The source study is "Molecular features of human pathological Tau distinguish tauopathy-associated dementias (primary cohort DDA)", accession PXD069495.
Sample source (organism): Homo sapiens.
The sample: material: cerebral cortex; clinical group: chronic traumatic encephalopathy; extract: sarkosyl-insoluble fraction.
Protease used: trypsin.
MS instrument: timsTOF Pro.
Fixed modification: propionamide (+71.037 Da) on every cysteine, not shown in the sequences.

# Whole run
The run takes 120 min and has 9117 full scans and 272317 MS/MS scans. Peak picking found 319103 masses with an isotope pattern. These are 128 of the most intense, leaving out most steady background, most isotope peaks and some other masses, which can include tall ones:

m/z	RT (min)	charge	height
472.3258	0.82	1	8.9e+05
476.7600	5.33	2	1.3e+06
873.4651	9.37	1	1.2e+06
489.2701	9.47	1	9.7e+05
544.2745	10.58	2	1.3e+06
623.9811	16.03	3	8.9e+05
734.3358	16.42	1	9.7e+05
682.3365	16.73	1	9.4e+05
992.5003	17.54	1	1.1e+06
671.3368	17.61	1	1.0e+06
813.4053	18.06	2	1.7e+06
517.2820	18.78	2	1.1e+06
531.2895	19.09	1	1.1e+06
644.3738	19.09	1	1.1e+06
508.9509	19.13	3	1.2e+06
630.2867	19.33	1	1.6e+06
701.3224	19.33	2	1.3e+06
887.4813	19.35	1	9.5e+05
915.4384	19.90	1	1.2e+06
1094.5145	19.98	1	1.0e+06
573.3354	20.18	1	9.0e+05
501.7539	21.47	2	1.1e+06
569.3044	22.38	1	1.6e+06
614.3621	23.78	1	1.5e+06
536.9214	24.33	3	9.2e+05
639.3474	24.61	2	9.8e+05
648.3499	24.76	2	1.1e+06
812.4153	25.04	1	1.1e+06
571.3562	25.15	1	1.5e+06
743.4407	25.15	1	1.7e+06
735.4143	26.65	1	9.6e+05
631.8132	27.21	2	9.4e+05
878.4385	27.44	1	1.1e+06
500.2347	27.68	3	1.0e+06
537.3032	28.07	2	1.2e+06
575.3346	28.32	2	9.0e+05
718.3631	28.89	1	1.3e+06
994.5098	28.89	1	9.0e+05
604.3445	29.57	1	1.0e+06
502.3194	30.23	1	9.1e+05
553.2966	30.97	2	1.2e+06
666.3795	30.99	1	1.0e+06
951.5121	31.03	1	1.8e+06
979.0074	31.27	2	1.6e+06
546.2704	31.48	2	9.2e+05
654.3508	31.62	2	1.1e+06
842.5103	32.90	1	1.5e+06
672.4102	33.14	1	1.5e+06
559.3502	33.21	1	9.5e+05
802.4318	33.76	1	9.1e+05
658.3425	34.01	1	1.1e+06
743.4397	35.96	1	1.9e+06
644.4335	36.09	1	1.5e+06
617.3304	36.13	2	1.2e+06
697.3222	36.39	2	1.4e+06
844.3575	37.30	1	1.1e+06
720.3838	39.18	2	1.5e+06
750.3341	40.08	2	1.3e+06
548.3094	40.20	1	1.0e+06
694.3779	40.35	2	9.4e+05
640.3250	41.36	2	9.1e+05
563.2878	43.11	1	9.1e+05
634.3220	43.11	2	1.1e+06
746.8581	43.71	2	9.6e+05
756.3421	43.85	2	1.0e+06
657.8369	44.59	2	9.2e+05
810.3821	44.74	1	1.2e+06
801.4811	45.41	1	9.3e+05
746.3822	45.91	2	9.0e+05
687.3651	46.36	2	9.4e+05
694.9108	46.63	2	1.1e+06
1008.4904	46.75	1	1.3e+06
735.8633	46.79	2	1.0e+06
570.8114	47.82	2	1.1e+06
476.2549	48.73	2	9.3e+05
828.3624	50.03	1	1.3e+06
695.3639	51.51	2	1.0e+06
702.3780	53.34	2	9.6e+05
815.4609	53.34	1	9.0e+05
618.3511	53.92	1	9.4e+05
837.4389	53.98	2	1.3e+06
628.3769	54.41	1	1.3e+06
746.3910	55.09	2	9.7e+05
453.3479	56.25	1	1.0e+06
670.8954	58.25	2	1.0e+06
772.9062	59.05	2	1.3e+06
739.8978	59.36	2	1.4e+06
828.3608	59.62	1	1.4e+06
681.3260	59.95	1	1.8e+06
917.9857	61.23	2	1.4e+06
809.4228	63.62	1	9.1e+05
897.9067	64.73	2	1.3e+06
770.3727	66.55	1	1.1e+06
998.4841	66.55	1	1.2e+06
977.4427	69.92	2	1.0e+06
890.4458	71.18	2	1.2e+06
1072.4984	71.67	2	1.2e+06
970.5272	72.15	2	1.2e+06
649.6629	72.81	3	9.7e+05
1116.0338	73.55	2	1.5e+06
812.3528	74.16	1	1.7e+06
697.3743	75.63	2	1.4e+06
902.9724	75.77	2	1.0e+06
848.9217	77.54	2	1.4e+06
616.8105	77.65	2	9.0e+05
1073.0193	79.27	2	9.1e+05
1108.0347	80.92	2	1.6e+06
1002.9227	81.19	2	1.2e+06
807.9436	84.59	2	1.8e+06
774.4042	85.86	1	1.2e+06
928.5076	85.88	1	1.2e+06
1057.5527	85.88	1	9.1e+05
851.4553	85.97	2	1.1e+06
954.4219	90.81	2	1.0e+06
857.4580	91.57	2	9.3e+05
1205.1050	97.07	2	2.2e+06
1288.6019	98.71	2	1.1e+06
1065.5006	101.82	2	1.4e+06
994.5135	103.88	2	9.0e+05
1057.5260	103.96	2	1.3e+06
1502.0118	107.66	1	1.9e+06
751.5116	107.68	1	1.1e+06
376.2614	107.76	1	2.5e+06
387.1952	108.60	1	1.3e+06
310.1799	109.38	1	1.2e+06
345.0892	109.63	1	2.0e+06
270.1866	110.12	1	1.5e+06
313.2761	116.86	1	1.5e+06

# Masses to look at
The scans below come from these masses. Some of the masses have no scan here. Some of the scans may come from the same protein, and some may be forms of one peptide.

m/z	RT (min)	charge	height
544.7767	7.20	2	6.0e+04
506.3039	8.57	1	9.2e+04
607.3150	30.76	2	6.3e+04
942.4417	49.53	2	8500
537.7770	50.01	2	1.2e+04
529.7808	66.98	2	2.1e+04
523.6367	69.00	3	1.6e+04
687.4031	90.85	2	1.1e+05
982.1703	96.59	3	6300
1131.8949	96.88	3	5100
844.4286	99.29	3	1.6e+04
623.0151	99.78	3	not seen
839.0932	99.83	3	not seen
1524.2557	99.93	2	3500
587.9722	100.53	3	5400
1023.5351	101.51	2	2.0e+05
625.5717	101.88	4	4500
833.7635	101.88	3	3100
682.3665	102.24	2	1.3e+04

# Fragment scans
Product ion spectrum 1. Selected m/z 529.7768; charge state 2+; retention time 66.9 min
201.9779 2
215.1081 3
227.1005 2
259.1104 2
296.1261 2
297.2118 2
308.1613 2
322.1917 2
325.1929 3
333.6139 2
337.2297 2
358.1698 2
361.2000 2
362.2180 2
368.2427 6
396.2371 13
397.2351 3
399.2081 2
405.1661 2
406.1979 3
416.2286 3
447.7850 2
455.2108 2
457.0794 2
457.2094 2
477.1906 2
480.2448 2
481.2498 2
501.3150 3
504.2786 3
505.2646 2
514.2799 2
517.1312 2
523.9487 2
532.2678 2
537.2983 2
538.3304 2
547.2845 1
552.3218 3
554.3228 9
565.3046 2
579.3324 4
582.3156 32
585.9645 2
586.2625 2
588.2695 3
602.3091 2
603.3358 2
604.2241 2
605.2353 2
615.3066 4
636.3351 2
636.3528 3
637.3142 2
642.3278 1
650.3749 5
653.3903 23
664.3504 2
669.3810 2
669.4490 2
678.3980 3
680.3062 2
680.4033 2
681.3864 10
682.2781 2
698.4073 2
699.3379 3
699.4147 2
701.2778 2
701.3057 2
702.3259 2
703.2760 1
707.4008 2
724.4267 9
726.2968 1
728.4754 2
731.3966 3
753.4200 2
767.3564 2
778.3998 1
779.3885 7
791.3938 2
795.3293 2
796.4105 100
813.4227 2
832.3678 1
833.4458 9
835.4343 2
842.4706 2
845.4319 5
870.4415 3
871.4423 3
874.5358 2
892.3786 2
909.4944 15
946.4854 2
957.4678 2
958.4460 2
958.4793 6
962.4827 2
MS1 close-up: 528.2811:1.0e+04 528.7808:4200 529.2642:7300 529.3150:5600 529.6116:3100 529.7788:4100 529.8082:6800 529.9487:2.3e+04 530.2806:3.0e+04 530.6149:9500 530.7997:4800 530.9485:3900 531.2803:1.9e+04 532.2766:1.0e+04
Fragment annotation: 396.2371 b4+, 582.3156 b5+, 681.3864 b6+, 796.4105 b7+, 909.4944 b8+, 664.3504 b6-NH3+, 778.3998 b7-H2O+, 779.3885 b7-NH3+, 368.2427 a4+, 554.3228 a5+, 653.3903 a6+
Proposed peptide: RPAAWVDLM (firm)

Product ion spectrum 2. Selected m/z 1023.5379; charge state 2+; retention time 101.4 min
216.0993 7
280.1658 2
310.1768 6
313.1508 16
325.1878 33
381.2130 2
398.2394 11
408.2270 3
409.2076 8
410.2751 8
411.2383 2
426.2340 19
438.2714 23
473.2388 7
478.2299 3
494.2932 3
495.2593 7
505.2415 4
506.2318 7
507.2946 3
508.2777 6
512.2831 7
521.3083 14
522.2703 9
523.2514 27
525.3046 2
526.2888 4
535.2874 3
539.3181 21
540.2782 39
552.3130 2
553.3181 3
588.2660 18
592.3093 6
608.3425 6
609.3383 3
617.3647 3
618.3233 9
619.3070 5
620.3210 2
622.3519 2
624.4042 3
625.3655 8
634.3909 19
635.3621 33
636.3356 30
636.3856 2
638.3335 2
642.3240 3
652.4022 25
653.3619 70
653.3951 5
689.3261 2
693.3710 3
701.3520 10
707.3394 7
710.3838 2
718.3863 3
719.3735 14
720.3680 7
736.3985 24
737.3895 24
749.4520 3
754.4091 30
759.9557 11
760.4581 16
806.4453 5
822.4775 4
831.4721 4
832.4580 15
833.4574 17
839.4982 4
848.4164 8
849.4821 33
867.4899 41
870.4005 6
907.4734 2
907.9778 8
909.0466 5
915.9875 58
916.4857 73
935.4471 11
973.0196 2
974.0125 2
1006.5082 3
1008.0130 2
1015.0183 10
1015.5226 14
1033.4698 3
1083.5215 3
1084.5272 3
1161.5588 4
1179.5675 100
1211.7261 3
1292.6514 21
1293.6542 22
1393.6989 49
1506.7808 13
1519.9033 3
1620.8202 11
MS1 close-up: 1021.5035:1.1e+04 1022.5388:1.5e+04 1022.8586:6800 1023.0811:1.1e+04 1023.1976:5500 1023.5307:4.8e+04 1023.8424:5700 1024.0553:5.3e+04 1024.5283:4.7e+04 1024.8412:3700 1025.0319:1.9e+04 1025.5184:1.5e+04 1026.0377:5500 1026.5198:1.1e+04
Fragment annotation: 310.1768 y2+, 473.2388 y3+, 588.2660 y4+, 701.3520 y5+, 848.4164 y6+, 935.4471 y7+, 1179.5675 y9+, 1292.6514 y10+, 1393.6989 y11+, 1506.7808 y12+, 1620.8202 y13+, 915.9875 y15++, 973.0196 y16++, 216.0993 b2+, 313.1508 b3+, 426.2340 b4+, 540.2782 b5+, 653.3619 b6+, 754.4091 b7+, 867.4899 b8+, 1161.5588 y9-H2O+, 907.4734 y15-NH3++, 408.2270 b4-H2O+, 409.2076 b4-NH3+, 522.2703 b5-H2O+, 523.2514 b5-NH3+, 636.3356 b6-NH3+, 736.3985 b7-H2O+, 737.3895 b7-NH3+, 849.4821 b8-H2O+, 398.2394 a4+, 512.2831 a5+, 625.3655 a6+, 839.4982 a8+, 1015.0183 prec-NH3++, 325.1878 internal-NPL, 438.2714 internal-PLNI, 495.2593 internal-FSFI, 539.3181 internal-PLNIT, 592.3093 internal-PFSFI, 652.4022 internal-PLNITL, 707.3394 internal-PFSFID, 916.4857 y15++ iso1, 1015.5226 prec-NH3++ iso1, 1293.6542 y10+ iso1
Proposed peptide: TNPLNITLPFSFIDYYK (firm)

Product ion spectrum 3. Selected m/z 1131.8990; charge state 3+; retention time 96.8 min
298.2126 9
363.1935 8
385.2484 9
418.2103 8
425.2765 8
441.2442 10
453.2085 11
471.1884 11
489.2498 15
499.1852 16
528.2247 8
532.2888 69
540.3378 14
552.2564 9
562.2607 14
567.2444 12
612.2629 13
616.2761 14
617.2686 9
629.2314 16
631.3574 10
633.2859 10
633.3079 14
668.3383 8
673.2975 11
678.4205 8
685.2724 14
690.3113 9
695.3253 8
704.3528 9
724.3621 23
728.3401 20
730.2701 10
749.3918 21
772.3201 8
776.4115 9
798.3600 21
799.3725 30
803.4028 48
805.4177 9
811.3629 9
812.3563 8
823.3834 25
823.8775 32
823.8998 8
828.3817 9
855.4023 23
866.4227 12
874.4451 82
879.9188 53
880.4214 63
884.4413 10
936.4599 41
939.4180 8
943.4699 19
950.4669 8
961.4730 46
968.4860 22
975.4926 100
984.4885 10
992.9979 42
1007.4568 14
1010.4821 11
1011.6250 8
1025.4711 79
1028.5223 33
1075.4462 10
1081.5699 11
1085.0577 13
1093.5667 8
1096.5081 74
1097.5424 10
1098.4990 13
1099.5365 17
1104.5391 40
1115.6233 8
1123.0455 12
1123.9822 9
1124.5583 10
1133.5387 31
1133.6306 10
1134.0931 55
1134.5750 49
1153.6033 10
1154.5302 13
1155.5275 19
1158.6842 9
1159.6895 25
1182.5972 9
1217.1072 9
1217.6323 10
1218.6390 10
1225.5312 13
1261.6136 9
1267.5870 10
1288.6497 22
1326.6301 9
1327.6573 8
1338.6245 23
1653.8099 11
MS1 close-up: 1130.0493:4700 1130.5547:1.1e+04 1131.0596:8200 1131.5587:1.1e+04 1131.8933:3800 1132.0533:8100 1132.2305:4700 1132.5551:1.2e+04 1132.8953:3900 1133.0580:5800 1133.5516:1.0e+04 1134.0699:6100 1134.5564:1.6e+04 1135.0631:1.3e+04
Fragment annotation: none
Proposed peptide: no reliable match

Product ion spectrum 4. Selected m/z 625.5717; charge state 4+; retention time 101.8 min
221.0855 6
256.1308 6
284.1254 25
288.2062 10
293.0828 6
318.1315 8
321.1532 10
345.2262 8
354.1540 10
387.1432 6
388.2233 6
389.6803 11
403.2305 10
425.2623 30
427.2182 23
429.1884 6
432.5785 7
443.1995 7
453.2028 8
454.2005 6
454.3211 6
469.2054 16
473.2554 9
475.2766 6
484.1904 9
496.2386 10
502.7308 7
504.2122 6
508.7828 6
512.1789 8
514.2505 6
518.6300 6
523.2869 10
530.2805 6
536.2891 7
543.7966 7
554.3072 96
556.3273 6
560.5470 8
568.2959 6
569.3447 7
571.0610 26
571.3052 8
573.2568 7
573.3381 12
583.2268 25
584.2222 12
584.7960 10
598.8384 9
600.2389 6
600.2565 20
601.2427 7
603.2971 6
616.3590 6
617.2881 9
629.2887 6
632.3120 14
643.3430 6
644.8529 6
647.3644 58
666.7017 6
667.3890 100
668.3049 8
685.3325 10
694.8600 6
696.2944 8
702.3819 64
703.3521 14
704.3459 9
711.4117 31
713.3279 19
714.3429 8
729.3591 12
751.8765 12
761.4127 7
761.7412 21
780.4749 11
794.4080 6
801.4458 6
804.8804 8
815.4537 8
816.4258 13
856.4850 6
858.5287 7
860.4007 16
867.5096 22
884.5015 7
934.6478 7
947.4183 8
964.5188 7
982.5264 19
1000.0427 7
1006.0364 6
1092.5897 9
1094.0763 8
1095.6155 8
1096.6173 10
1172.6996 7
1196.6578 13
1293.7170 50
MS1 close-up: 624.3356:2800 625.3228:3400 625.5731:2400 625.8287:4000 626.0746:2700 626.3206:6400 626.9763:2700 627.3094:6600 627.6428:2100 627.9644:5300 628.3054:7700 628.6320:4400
Fragment annotation: 288.2062 y2+, 425.2623 y3+, 554.3072 y4+, 667.3890 y5+, 780.4749 y6+, 867.5096 y7+, 982.5264 y8+, 1095.6155 y9+, 1196.6578 y10+, 598.8384 y10++, 1293.7170 y11+, 647.3644 y11++, 711.4117 y12++, 666.7017 y17+++, 1092.5897 y19++, 571.0610 y20++++, 860.4007 b16++, 536.2891 y4-H2O+, 964.5188 y8-H2O+, 484.1904 b5-H2O+, 284.1254 internal-PDA, 427.2182 internal-PTID, 514.2505 internal-PTIDS, 1096.6173 y9+ iso1
Proposed peptide: MSPDAMNALFKPTIDSIIEHLR (firm)

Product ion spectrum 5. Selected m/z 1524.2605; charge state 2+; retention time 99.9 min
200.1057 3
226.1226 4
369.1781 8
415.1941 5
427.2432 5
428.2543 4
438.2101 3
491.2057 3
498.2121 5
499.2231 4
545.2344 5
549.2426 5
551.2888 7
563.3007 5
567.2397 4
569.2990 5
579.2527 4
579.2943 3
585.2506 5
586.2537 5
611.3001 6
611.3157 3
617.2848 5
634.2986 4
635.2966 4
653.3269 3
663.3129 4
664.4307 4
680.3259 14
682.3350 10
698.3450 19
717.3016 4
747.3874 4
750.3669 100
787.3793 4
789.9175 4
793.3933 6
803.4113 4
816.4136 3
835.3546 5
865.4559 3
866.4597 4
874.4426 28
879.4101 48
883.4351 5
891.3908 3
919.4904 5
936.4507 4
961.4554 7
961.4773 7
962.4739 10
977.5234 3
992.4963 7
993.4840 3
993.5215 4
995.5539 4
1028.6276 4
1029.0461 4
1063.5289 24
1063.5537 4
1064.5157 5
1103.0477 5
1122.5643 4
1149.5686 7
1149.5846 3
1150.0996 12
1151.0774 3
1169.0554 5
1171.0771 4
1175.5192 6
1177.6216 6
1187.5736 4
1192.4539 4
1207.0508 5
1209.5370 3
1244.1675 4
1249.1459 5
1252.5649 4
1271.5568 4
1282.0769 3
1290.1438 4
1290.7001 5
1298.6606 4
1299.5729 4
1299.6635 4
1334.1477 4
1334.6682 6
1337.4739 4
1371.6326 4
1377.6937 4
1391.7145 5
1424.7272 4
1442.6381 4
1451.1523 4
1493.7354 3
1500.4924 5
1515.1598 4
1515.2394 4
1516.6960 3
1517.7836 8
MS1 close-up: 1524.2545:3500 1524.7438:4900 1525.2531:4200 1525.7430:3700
Fragment annotation: 653.3269 y6+, 750.3669 y7+, 879.4101 y8+, 992.4963 y9+, 1063.5289 y10+, 200.1057 b2+, 803.4113 b8+, 874.4426 b9+, 961.4773 b10+, 1187.5736 b12+, 635.2966 y6-H2O+, 545.2344 b5-NH3+, 1371.6326 b14-NH3+, 1515.2394 prec-H2O++, 369.1781 internal-PEAA, 569.2990 internal-PEAASI
Proposed peptide: QAAYQAGLASPENSEQLIIALEPEAASIY (good)

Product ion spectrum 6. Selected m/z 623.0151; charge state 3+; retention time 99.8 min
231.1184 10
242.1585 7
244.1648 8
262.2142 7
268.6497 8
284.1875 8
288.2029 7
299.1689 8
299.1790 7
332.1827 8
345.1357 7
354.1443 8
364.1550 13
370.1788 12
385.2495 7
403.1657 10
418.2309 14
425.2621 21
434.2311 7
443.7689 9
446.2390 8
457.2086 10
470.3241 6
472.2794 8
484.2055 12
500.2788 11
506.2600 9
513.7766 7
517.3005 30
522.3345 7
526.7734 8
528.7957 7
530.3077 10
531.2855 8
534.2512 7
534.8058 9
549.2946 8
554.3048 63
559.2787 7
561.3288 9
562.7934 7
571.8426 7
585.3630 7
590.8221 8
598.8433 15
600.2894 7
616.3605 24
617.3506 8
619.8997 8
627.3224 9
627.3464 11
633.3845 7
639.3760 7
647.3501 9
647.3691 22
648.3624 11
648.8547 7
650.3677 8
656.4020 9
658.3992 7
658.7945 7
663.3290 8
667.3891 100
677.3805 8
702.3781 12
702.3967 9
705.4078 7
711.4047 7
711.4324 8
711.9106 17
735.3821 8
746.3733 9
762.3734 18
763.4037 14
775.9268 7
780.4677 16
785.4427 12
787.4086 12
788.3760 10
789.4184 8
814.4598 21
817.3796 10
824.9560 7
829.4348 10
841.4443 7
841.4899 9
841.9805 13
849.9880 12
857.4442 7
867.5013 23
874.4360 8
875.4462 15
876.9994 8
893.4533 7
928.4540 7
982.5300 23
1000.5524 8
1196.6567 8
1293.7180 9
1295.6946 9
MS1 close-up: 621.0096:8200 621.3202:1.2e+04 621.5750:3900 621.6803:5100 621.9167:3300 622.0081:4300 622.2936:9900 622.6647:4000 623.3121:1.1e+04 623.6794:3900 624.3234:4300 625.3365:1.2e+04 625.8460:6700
Against scan 4, this peptide measures about 632.23 Da lighter. Shared peaks include scan 4's y6+, y7+, y8+, y10+, y10++, y11+, y11++ and y12++.
Fragment annotation: 288.2029 y2+, 425.2621 y3+, 554.3048 y4+, 667.3891 y5+, 780.4677 y6+, 867.5013 y7+, 982.5300 y8+, 1196.6567 y10+, 598.8433 y10++, 1293.7180 y11+, 647.3691 y11++, 711.4047 y12++, 841.4899 y14++, 561.3288 y14+++, 876.9994 y15++, 299.1689 b3+, 446.2390 b4+, 1000.5524 b9+, 268.6497 y4-H2O++, 650.3677 y5-NH3+, 702.3967 y12-H2O++, 775.9268 y13-H2O++, 648.3624 b12-H2O++, 648.8547 b12-NH3++, 617.3506 prec-NH3+++
Proposed peptide: NALFKPTIDSIIEHLR (good)

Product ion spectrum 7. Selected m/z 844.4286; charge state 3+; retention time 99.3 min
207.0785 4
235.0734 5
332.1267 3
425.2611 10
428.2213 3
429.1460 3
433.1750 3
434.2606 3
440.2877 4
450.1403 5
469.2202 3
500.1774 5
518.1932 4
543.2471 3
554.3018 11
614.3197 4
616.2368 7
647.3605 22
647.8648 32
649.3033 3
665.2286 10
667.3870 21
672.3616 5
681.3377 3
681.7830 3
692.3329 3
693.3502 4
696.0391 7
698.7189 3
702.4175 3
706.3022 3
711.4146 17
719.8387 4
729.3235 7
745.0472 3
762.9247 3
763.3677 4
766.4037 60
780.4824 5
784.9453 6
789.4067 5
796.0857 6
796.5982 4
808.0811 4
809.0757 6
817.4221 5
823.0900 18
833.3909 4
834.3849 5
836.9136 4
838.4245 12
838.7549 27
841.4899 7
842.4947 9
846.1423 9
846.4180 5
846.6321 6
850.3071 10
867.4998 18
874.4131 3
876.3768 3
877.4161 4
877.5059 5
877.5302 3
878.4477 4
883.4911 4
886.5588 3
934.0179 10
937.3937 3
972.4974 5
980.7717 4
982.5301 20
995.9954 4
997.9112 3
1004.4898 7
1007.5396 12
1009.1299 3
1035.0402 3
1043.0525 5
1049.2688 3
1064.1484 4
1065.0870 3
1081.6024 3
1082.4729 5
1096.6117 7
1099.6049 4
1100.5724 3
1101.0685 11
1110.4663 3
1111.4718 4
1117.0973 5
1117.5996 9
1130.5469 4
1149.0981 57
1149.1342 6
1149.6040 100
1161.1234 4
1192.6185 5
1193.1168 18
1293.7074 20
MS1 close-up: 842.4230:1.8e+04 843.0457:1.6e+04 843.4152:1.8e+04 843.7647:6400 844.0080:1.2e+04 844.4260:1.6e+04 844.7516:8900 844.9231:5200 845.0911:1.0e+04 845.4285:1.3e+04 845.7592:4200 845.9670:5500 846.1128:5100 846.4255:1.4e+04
Relative to scan 4, this peptide measures about 32.01 Da heavier. Recurring here: scan 4's y4+, y5+, y6+, y7+, y8+, y11+, y11++ and y12++.
Fragment annotation: 425.2611 y3+, 554.3018 y4+, 667.3870 y5+, 780.4824 y6+, 867.4998 y7+, 434.2606 y7++, 982.5301 y8+, 1293.7074 y11+, 647.3605 y11++, 711.4146 y12++, 784.9453 y13++, 841.4899 y14++, 934.0179 y16++, 1007.5396 y17++, 1043.0525 y18++, 1100.5724 y19++, 1149.0981 y20++, 766.4037 y20+++, 1192.6185 y21++, 235.0734 b2+, 332.1267 b3+, 518.1932 b5+, 665.2286 b6+, 850.3071 b8+, 1110.4663 b10+, 702.4175 y12-H2O++, 1117.0973 y20-CH4SO++, 429.1460 b4-H2O+, 500.1774 b5-H2O+, 207.0785 a2+, 823.0900 prec-CH4SO+++, 838.4245 prec-H2O+++, 838.7549 prec-NH3+++, 440.2877 internal-KPTI, 616.2368 internal-PDAM(+15.99)NA, 647.8648 y11++ iso1, 1111.4718 b10+ iso1, 1117.5996 y20-CH4SO++ iso1, 1149.6040 y20++ iso1
Proposed peptide: M(+15.99)SPDAM(+15.99)NALFKPTIDSIIEHLR (firm)

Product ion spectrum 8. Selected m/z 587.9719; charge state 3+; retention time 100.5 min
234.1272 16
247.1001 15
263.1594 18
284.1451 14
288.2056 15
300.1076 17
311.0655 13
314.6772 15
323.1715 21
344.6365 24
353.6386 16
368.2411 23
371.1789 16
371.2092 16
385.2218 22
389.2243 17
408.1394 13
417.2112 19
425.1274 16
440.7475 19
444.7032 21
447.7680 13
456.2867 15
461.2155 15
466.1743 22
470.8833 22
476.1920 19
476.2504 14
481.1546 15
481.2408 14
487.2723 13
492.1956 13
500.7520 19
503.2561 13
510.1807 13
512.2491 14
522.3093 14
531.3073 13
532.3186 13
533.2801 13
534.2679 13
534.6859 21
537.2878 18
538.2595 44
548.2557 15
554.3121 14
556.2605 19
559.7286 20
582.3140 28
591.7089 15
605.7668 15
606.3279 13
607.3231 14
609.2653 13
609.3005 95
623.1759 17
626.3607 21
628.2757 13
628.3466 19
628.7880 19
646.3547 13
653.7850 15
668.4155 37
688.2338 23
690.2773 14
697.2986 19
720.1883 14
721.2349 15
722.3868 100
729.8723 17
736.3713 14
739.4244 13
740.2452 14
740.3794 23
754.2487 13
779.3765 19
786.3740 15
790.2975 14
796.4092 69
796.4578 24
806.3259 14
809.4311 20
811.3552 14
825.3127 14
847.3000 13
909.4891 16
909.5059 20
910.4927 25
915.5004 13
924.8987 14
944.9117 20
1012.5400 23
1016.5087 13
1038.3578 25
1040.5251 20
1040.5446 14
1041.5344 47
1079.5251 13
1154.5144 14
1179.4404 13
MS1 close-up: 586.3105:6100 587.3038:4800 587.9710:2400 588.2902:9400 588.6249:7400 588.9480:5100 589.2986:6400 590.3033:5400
Relative to scan 1, this peptide measures about 703.35 Da heavier. The peaks in common include that scan's b5+, b7+ and b8+.
Fragment annotation: 538.2595 y4+, 609.3005 y5+, 722.3868 y6+, 582.3140 b5+, 796.4092 b7+, 909.4891 b8+, 1040.5251 b9+, 779.3765 b7-NH3+, 512.2491 b9-NH3++, 1012.5400 a9+
Proposed peptide: RPAAWVDLMIAFESR (good)

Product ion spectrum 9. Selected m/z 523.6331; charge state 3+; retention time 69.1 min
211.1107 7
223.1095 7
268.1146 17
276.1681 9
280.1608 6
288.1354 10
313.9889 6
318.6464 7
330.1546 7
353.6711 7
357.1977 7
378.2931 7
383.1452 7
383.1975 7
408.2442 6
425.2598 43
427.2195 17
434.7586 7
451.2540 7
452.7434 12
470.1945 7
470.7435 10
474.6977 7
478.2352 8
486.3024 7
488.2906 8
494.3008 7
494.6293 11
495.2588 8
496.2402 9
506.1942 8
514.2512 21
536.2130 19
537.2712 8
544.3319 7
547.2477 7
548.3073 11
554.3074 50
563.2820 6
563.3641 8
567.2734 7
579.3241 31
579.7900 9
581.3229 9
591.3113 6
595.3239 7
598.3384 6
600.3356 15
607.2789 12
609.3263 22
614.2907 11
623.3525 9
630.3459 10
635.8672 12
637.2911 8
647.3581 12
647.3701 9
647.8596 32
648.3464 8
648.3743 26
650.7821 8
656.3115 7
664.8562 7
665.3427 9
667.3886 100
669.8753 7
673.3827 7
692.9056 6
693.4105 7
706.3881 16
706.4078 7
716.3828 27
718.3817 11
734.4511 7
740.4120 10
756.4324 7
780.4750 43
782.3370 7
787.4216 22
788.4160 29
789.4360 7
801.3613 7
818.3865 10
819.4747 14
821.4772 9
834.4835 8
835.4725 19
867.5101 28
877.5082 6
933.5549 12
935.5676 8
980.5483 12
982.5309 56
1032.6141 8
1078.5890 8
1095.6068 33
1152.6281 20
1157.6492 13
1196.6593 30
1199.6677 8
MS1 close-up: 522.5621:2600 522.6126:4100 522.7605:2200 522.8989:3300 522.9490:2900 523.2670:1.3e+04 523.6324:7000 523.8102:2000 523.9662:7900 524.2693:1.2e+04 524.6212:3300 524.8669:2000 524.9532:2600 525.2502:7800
Compared with scan 6, the neutral mass is about 298.15 Da lighter. Recurring here: that scan's y3+, y4+, y5+, y6+, y7+, y8+, y10+ and y11++.
Fragment annotation: 425.2598 y3+, 554.3074 y4+, 667.3886 y5+, 780.4750 y6+, 867.5101 y7+, 982.5309 y8+, 1095.6068 y9+, 548.3073 y9++, 1196.6593 y10+, 647.3581 y11++, 276.1681 b2+, 537.2712 y4-NH3+, 1078.5890 y9-NH3+, 427.2195 internal-PTID, 514.2512 internal-PTIDS
Proposed peptide: FKPTIDSIIEHLR (firm)

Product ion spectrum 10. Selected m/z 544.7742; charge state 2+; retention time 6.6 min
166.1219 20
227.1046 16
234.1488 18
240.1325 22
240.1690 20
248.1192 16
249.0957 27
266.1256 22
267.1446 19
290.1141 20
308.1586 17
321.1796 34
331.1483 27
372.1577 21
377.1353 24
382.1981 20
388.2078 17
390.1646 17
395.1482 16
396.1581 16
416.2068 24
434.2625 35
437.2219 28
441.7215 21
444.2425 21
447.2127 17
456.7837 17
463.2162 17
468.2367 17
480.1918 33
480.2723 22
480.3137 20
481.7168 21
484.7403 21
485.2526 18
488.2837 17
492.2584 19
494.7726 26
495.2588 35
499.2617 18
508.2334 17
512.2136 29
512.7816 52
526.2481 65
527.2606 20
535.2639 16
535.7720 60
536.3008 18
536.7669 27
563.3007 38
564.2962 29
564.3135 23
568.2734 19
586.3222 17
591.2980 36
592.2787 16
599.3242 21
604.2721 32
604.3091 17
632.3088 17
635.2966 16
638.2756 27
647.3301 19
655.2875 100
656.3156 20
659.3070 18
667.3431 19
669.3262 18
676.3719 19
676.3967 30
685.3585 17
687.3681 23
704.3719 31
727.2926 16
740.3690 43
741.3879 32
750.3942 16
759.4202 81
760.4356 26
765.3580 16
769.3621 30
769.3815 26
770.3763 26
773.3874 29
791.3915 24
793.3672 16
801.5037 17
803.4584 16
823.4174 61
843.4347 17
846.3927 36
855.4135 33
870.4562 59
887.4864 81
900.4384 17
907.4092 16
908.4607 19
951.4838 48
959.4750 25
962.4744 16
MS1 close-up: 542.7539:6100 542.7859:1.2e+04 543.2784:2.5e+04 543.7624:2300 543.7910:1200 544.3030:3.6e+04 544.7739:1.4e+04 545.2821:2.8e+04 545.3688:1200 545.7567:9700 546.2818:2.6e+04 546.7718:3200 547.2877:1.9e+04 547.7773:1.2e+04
Fragment annotation: 234.1488 y2+, 321.1796 y3+, 434.2625 y4+, 563.3007 y5+, 676.3967 y6+, 823.4174 y7+, 951.4838 y8+, 266.1256 b2+, 526.2481 b4+, 655.2875 b5+, 855.4135 b7+, 887.4864 y8-CH4SO+, 248.1192 b2-H2O+, 249.0957 b2-NH3+, 395.1482 b3-H2O+, 508.2334 b4-H2O+, 704.3719 b6-CH4SO+, 463.2162 b8-NH3++, 535.7720 prec-H2O++
Proposed peptide: HQM(+15.99)IELSSK (firm)

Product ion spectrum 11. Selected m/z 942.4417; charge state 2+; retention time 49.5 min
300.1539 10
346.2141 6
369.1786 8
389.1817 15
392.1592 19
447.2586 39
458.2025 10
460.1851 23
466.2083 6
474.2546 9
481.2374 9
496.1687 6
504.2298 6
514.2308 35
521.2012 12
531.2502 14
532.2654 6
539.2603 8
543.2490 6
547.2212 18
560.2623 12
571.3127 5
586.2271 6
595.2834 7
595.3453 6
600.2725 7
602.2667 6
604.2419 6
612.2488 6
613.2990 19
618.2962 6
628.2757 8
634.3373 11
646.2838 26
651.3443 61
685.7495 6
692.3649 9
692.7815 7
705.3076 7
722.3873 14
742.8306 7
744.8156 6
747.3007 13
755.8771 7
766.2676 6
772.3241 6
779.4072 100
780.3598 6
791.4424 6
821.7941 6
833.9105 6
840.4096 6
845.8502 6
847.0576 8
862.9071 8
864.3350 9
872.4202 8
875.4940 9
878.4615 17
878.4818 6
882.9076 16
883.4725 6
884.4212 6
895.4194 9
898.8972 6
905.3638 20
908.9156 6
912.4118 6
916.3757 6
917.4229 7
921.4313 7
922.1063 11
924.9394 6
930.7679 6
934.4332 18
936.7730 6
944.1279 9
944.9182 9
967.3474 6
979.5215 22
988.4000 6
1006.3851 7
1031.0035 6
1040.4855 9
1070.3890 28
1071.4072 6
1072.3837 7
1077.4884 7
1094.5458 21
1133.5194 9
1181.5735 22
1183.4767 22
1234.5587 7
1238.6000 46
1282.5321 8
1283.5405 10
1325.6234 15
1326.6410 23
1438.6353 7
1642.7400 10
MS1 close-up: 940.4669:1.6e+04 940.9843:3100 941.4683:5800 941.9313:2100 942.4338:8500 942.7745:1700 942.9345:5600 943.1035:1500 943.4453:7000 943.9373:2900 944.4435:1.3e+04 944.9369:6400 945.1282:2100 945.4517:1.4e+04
Fragment annotation: 346.2141 y3+, 447.2586 y4+, 651.3443 y6+, 722.3873 y7+, 779.4072 y8+, 878.4818 y9+, 979.5215 y10+, 1094.5458 y11+, 1181.5735 y12+, 1238.6000 y13+, 1325.6234 y14+, 1642.7400 y17+, 646.2838 b7+, 905.3638 b10+, 539.2603 y11-NH3++, 862.9071 y18-NH3++, 628.2757 b7-H2O+, 772.3241 b9-H2O+, 988.4000 b11-H2O+
Proposed peptide: AAVN(-17.03)GYSGSDTVGAGFTQAK (fair)

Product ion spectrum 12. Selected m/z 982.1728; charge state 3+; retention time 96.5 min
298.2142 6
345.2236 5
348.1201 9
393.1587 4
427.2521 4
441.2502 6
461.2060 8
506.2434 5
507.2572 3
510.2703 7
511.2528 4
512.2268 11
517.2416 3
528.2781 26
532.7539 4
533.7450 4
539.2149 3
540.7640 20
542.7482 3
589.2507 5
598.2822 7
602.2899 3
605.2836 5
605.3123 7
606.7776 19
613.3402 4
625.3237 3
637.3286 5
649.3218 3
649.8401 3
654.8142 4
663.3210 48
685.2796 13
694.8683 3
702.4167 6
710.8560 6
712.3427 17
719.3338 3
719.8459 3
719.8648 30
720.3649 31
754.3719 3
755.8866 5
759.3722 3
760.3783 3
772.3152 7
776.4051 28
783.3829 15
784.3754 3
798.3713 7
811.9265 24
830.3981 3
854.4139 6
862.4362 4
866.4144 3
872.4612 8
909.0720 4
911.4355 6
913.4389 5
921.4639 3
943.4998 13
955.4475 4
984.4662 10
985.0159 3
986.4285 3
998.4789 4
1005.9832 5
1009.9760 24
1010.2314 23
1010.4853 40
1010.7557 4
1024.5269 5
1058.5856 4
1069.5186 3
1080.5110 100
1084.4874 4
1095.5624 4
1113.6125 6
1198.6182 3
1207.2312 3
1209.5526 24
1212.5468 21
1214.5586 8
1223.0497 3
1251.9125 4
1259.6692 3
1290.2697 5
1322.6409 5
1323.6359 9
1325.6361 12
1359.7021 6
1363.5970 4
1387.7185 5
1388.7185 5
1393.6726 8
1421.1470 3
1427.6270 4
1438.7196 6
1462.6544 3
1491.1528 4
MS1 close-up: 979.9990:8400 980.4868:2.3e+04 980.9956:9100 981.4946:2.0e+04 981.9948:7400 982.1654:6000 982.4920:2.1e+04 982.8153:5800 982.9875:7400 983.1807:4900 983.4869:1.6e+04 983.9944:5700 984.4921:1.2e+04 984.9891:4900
Fragment annotation: 512.2268 y3+, 712.3427 y5+, 783.3829 y6+, 854.4139 y7+, 1080.5110 y9+, 540.7640 y9++, 1209.5526 y10+, 605.2836 y10++, 1322.6409 y11+, 1393.6726 y12+, 441.2502 b5+, 528.2781 b6+, 625.3237 b7+, 754.3719 b8+, 955.4475 b10+, 1084.4874 b11+, 1212.5468 b12+, 1325.6361 b13+, 1438.7196 b14+, 510.2703 b6-H2O+, 511.2528 b6-NH3+, 298.2142 internal-IIA, 427.2521 internal-IALE, 685.2796 internal-PENSEQ
Proposed peptide: QAGLASPENSEQLIIALEPEAASIYCR (firm)

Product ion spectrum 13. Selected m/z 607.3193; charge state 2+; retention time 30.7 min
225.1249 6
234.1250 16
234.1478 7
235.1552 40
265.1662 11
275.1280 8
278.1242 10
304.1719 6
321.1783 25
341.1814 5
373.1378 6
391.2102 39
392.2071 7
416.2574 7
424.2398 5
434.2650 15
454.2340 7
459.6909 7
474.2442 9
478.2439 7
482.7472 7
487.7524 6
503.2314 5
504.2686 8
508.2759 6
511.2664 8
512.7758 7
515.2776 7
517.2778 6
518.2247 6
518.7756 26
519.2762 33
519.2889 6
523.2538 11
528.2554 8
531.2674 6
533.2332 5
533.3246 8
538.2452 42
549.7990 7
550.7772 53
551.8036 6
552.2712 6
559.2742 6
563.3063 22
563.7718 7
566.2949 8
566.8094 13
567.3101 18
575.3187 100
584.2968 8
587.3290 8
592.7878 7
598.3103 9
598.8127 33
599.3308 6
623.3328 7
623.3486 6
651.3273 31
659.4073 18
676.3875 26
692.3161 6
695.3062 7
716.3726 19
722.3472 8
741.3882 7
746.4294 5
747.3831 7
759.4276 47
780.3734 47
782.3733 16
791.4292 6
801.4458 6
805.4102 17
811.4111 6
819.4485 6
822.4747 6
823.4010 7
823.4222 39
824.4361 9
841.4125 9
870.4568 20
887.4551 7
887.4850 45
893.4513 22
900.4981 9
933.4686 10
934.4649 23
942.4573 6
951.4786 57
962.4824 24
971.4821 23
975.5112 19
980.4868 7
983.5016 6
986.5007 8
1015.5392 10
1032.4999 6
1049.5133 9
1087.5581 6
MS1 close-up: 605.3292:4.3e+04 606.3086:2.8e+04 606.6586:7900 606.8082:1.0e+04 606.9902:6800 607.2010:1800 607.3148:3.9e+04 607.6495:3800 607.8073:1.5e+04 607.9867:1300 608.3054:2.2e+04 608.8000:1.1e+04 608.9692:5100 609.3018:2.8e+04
Fragment annotation: none
Proposed peptide: no peptide assigned

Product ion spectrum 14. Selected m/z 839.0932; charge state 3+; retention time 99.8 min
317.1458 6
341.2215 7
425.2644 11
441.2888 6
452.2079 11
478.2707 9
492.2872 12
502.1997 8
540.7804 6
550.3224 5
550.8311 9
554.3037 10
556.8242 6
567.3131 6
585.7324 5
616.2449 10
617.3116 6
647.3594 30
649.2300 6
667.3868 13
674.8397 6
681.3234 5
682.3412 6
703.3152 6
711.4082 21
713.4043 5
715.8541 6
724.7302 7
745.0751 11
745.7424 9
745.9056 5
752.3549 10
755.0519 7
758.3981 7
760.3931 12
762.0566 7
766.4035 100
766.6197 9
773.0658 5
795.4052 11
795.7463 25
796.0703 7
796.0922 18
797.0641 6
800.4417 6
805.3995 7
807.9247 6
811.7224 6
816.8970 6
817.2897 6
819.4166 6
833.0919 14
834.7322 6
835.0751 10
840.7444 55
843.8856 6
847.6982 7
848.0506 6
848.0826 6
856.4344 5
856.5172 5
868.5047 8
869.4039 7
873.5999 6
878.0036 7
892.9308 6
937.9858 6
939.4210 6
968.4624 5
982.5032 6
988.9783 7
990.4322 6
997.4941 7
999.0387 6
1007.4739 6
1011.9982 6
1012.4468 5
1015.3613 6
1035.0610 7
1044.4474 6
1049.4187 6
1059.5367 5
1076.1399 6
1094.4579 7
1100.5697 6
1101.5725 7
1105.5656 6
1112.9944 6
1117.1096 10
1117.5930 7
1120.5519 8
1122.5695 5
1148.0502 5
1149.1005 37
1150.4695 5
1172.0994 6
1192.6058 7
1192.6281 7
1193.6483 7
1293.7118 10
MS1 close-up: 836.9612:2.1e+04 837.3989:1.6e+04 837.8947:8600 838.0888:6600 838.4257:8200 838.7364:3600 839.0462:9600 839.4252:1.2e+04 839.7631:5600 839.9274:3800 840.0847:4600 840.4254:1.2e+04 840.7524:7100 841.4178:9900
Compared with scan 7, the neutral mass is about 16.01 Da lighter. The peaks in common include that scan's y4+, y5+, y11+, y11++, y12++, y19++, y20++ and y20+++. Shifted by that mass: scan 7's b5+ to 502.1997, b6+ to 649.2300, b10+ to 1094.4579.
Fragment annotation: 425.2644 y3+, 554.3037 y4+, 667.3868 y5+, 1293.7118 y11+, 647.3594 y11++, 711.4082 y12++, 1100.5697 y19++, 1149.1005 y20++, 766.4035 y20+++, 502.1997 b5+, 649.2300 b6+, 1094.4579 b10+, 817.2897 b8-NH3+, 833.0919 prec-H2O+++
Proposed peptide: MSPDAM(+15.99)NALFKPTIDSIIEHLR (good)

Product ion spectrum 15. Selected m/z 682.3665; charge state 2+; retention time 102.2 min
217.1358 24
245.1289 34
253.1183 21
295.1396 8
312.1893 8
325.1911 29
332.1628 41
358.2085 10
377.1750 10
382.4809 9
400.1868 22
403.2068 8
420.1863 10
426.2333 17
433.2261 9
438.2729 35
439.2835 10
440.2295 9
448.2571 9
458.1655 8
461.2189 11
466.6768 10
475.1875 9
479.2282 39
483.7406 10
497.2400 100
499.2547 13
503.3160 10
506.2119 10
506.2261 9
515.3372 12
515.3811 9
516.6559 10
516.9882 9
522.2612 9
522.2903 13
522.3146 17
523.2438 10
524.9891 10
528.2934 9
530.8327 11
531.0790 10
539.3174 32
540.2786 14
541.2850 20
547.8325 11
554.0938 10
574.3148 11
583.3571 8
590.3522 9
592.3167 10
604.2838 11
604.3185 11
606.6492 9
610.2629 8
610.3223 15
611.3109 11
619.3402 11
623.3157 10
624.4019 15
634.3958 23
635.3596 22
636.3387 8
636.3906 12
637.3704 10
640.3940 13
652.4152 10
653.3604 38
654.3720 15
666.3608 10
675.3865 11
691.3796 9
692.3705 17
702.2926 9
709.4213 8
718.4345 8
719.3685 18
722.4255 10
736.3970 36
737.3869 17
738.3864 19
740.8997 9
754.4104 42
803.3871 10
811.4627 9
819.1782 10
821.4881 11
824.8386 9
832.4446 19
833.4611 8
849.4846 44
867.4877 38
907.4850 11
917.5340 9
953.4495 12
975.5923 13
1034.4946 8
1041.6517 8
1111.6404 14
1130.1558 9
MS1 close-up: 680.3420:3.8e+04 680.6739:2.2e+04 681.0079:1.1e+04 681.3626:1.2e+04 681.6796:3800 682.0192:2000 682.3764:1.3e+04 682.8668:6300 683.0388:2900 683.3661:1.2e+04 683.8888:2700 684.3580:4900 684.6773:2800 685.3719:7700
Relative to scan 2, the neutral mass is about 682.34 Da lighter. Recurring here: scan 2's b4+, b5+, b6+, b7+ and b8+. Shifted by that mass: that scan's y10+ to 610.3223 (y5+ here).
Fragment annotation: 253.1183 y2+, 400.1868 y3+, 497.2400 y4+, 610.3223 y5+, 426.2333 b4+, 540.2786 b5+, 653.3604 b6+, 754.4104 b7+, 867.4877 b8+, 479.2282 y4-H2O+, 592.3167 y5-H2O+, 295.1396 b3-H2O+, 522.2612 b5-H2O+, 636.3387 b6-NH3+, 736.3970 b7-H2O+, 737.3869 b7-NH3+, 849.4846 b8-H2O+, 312.1893 internal-TLP, 332.1628 internal-PFS, 438.2729 internal-PLNI, 539.3174 internal-PLNIT
Proposed peptide: TNPLNITLPFSF (firm)

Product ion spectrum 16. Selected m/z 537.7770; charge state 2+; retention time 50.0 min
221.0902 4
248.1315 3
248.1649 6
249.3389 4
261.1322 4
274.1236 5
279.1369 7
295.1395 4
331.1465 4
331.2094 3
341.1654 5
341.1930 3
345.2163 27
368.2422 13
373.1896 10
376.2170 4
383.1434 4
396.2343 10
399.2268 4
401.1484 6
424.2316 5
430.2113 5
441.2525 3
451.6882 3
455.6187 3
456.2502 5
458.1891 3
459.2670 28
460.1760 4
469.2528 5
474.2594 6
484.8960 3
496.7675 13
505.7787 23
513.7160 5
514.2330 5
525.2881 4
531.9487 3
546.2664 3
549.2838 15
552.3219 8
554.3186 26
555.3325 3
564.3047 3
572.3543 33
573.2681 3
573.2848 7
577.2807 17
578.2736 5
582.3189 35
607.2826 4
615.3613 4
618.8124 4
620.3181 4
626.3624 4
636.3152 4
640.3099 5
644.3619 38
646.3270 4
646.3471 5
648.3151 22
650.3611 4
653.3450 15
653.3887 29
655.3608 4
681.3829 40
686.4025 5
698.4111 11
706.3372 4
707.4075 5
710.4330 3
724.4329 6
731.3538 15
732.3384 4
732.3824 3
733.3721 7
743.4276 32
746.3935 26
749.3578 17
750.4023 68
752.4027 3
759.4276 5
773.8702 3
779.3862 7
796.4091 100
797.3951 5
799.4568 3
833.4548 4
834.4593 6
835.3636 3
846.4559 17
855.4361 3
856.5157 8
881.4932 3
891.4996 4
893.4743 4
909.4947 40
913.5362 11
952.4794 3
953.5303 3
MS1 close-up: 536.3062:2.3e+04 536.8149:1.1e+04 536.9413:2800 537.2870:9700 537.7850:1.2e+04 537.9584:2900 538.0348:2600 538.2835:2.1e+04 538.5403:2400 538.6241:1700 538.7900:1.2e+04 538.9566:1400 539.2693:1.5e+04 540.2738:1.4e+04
Against scan 1, the neutral mass is about 16.00 Da heavier. Shared peaks include that scan's b4+, b5+, b6+, b7+ and b8+.
Fragment annotation: 279.1369 y2+, 396.2343 b4+, 582.3189 b5+, 681.3829 b6+, 341.1930 b6++, 796.4091 b7+, 909.4947 b8+, 732.3384 y6-H2O+, 564.3047 b5-H2O+, 779.3862 b7-NH3+, 368.2422 a4+, 554.3186 a5+, 653.3887 a6+, 881.4932 a8+, 640.3099 internal-PAAWVD
Proposed peptide: RPAAWVDLM(+15.99) (good)

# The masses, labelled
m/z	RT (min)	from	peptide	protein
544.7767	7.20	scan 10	HQM(+15.99)IELSSK	HSPA12A
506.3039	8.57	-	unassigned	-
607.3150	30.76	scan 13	unassigned	-
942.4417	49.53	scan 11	AAVN(-17.03)GYSGSDTVGAGFTQAK (uncertain)	HSPA12A, if the peptide is right
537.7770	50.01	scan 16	RPAAWVDLM(+15.99)	HSPA12A
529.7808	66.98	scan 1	RPAAWVDLM	HSPA12A
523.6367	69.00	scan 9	FKPTIDSIIEHLR	HSPA12A
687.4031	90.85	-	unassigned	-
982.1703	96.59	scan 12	QAGLASPENSEQLIIALEPEAASIYCR	HSPA12A
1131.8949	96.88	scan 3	unassigned	-
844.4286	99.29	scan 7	M(+15.99)SPDAM(+15.99)NALFKPTIDSIIEHLR	HSPA12A
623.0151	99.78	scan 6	NALFKPTIDSIIEHLR	HSPA12A
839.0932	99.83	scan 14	MSPDAM(+15.99)NALFKPTIDSIIEHLR	HSPA12A
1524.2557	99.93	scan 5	QAAYQAGLASPENSEQLIIALEPEAASIY	HSPA12A
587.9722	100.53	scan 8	RPAAWVDLMIAFESR	HSPA12A
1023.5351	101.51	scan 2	TNPLNITLPFSFIDYYK	HSPA12A
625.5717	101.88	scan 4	MSPDAMNALFKPTIDSIIEHLR	HSPA12A
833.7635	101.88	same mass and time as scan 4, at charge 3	MSPDAMNALFKPTIDSIIEHLR	HSPA12A
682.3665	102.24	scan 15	TNPLNITLPFSF	HSPA12A

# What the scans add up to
- Scans 1, 2, 4, 5, 6, 7, 8, 9, 10, 12, 14, 15 and 16: 10 peptides of Heat shock 70 kDa protein 12A (HSPA12A, O43301). These scans cover residues 217-247, 252-260, 375-389, 398-414 and 443-464 of its 675 residues. Scan 11 may belong here too.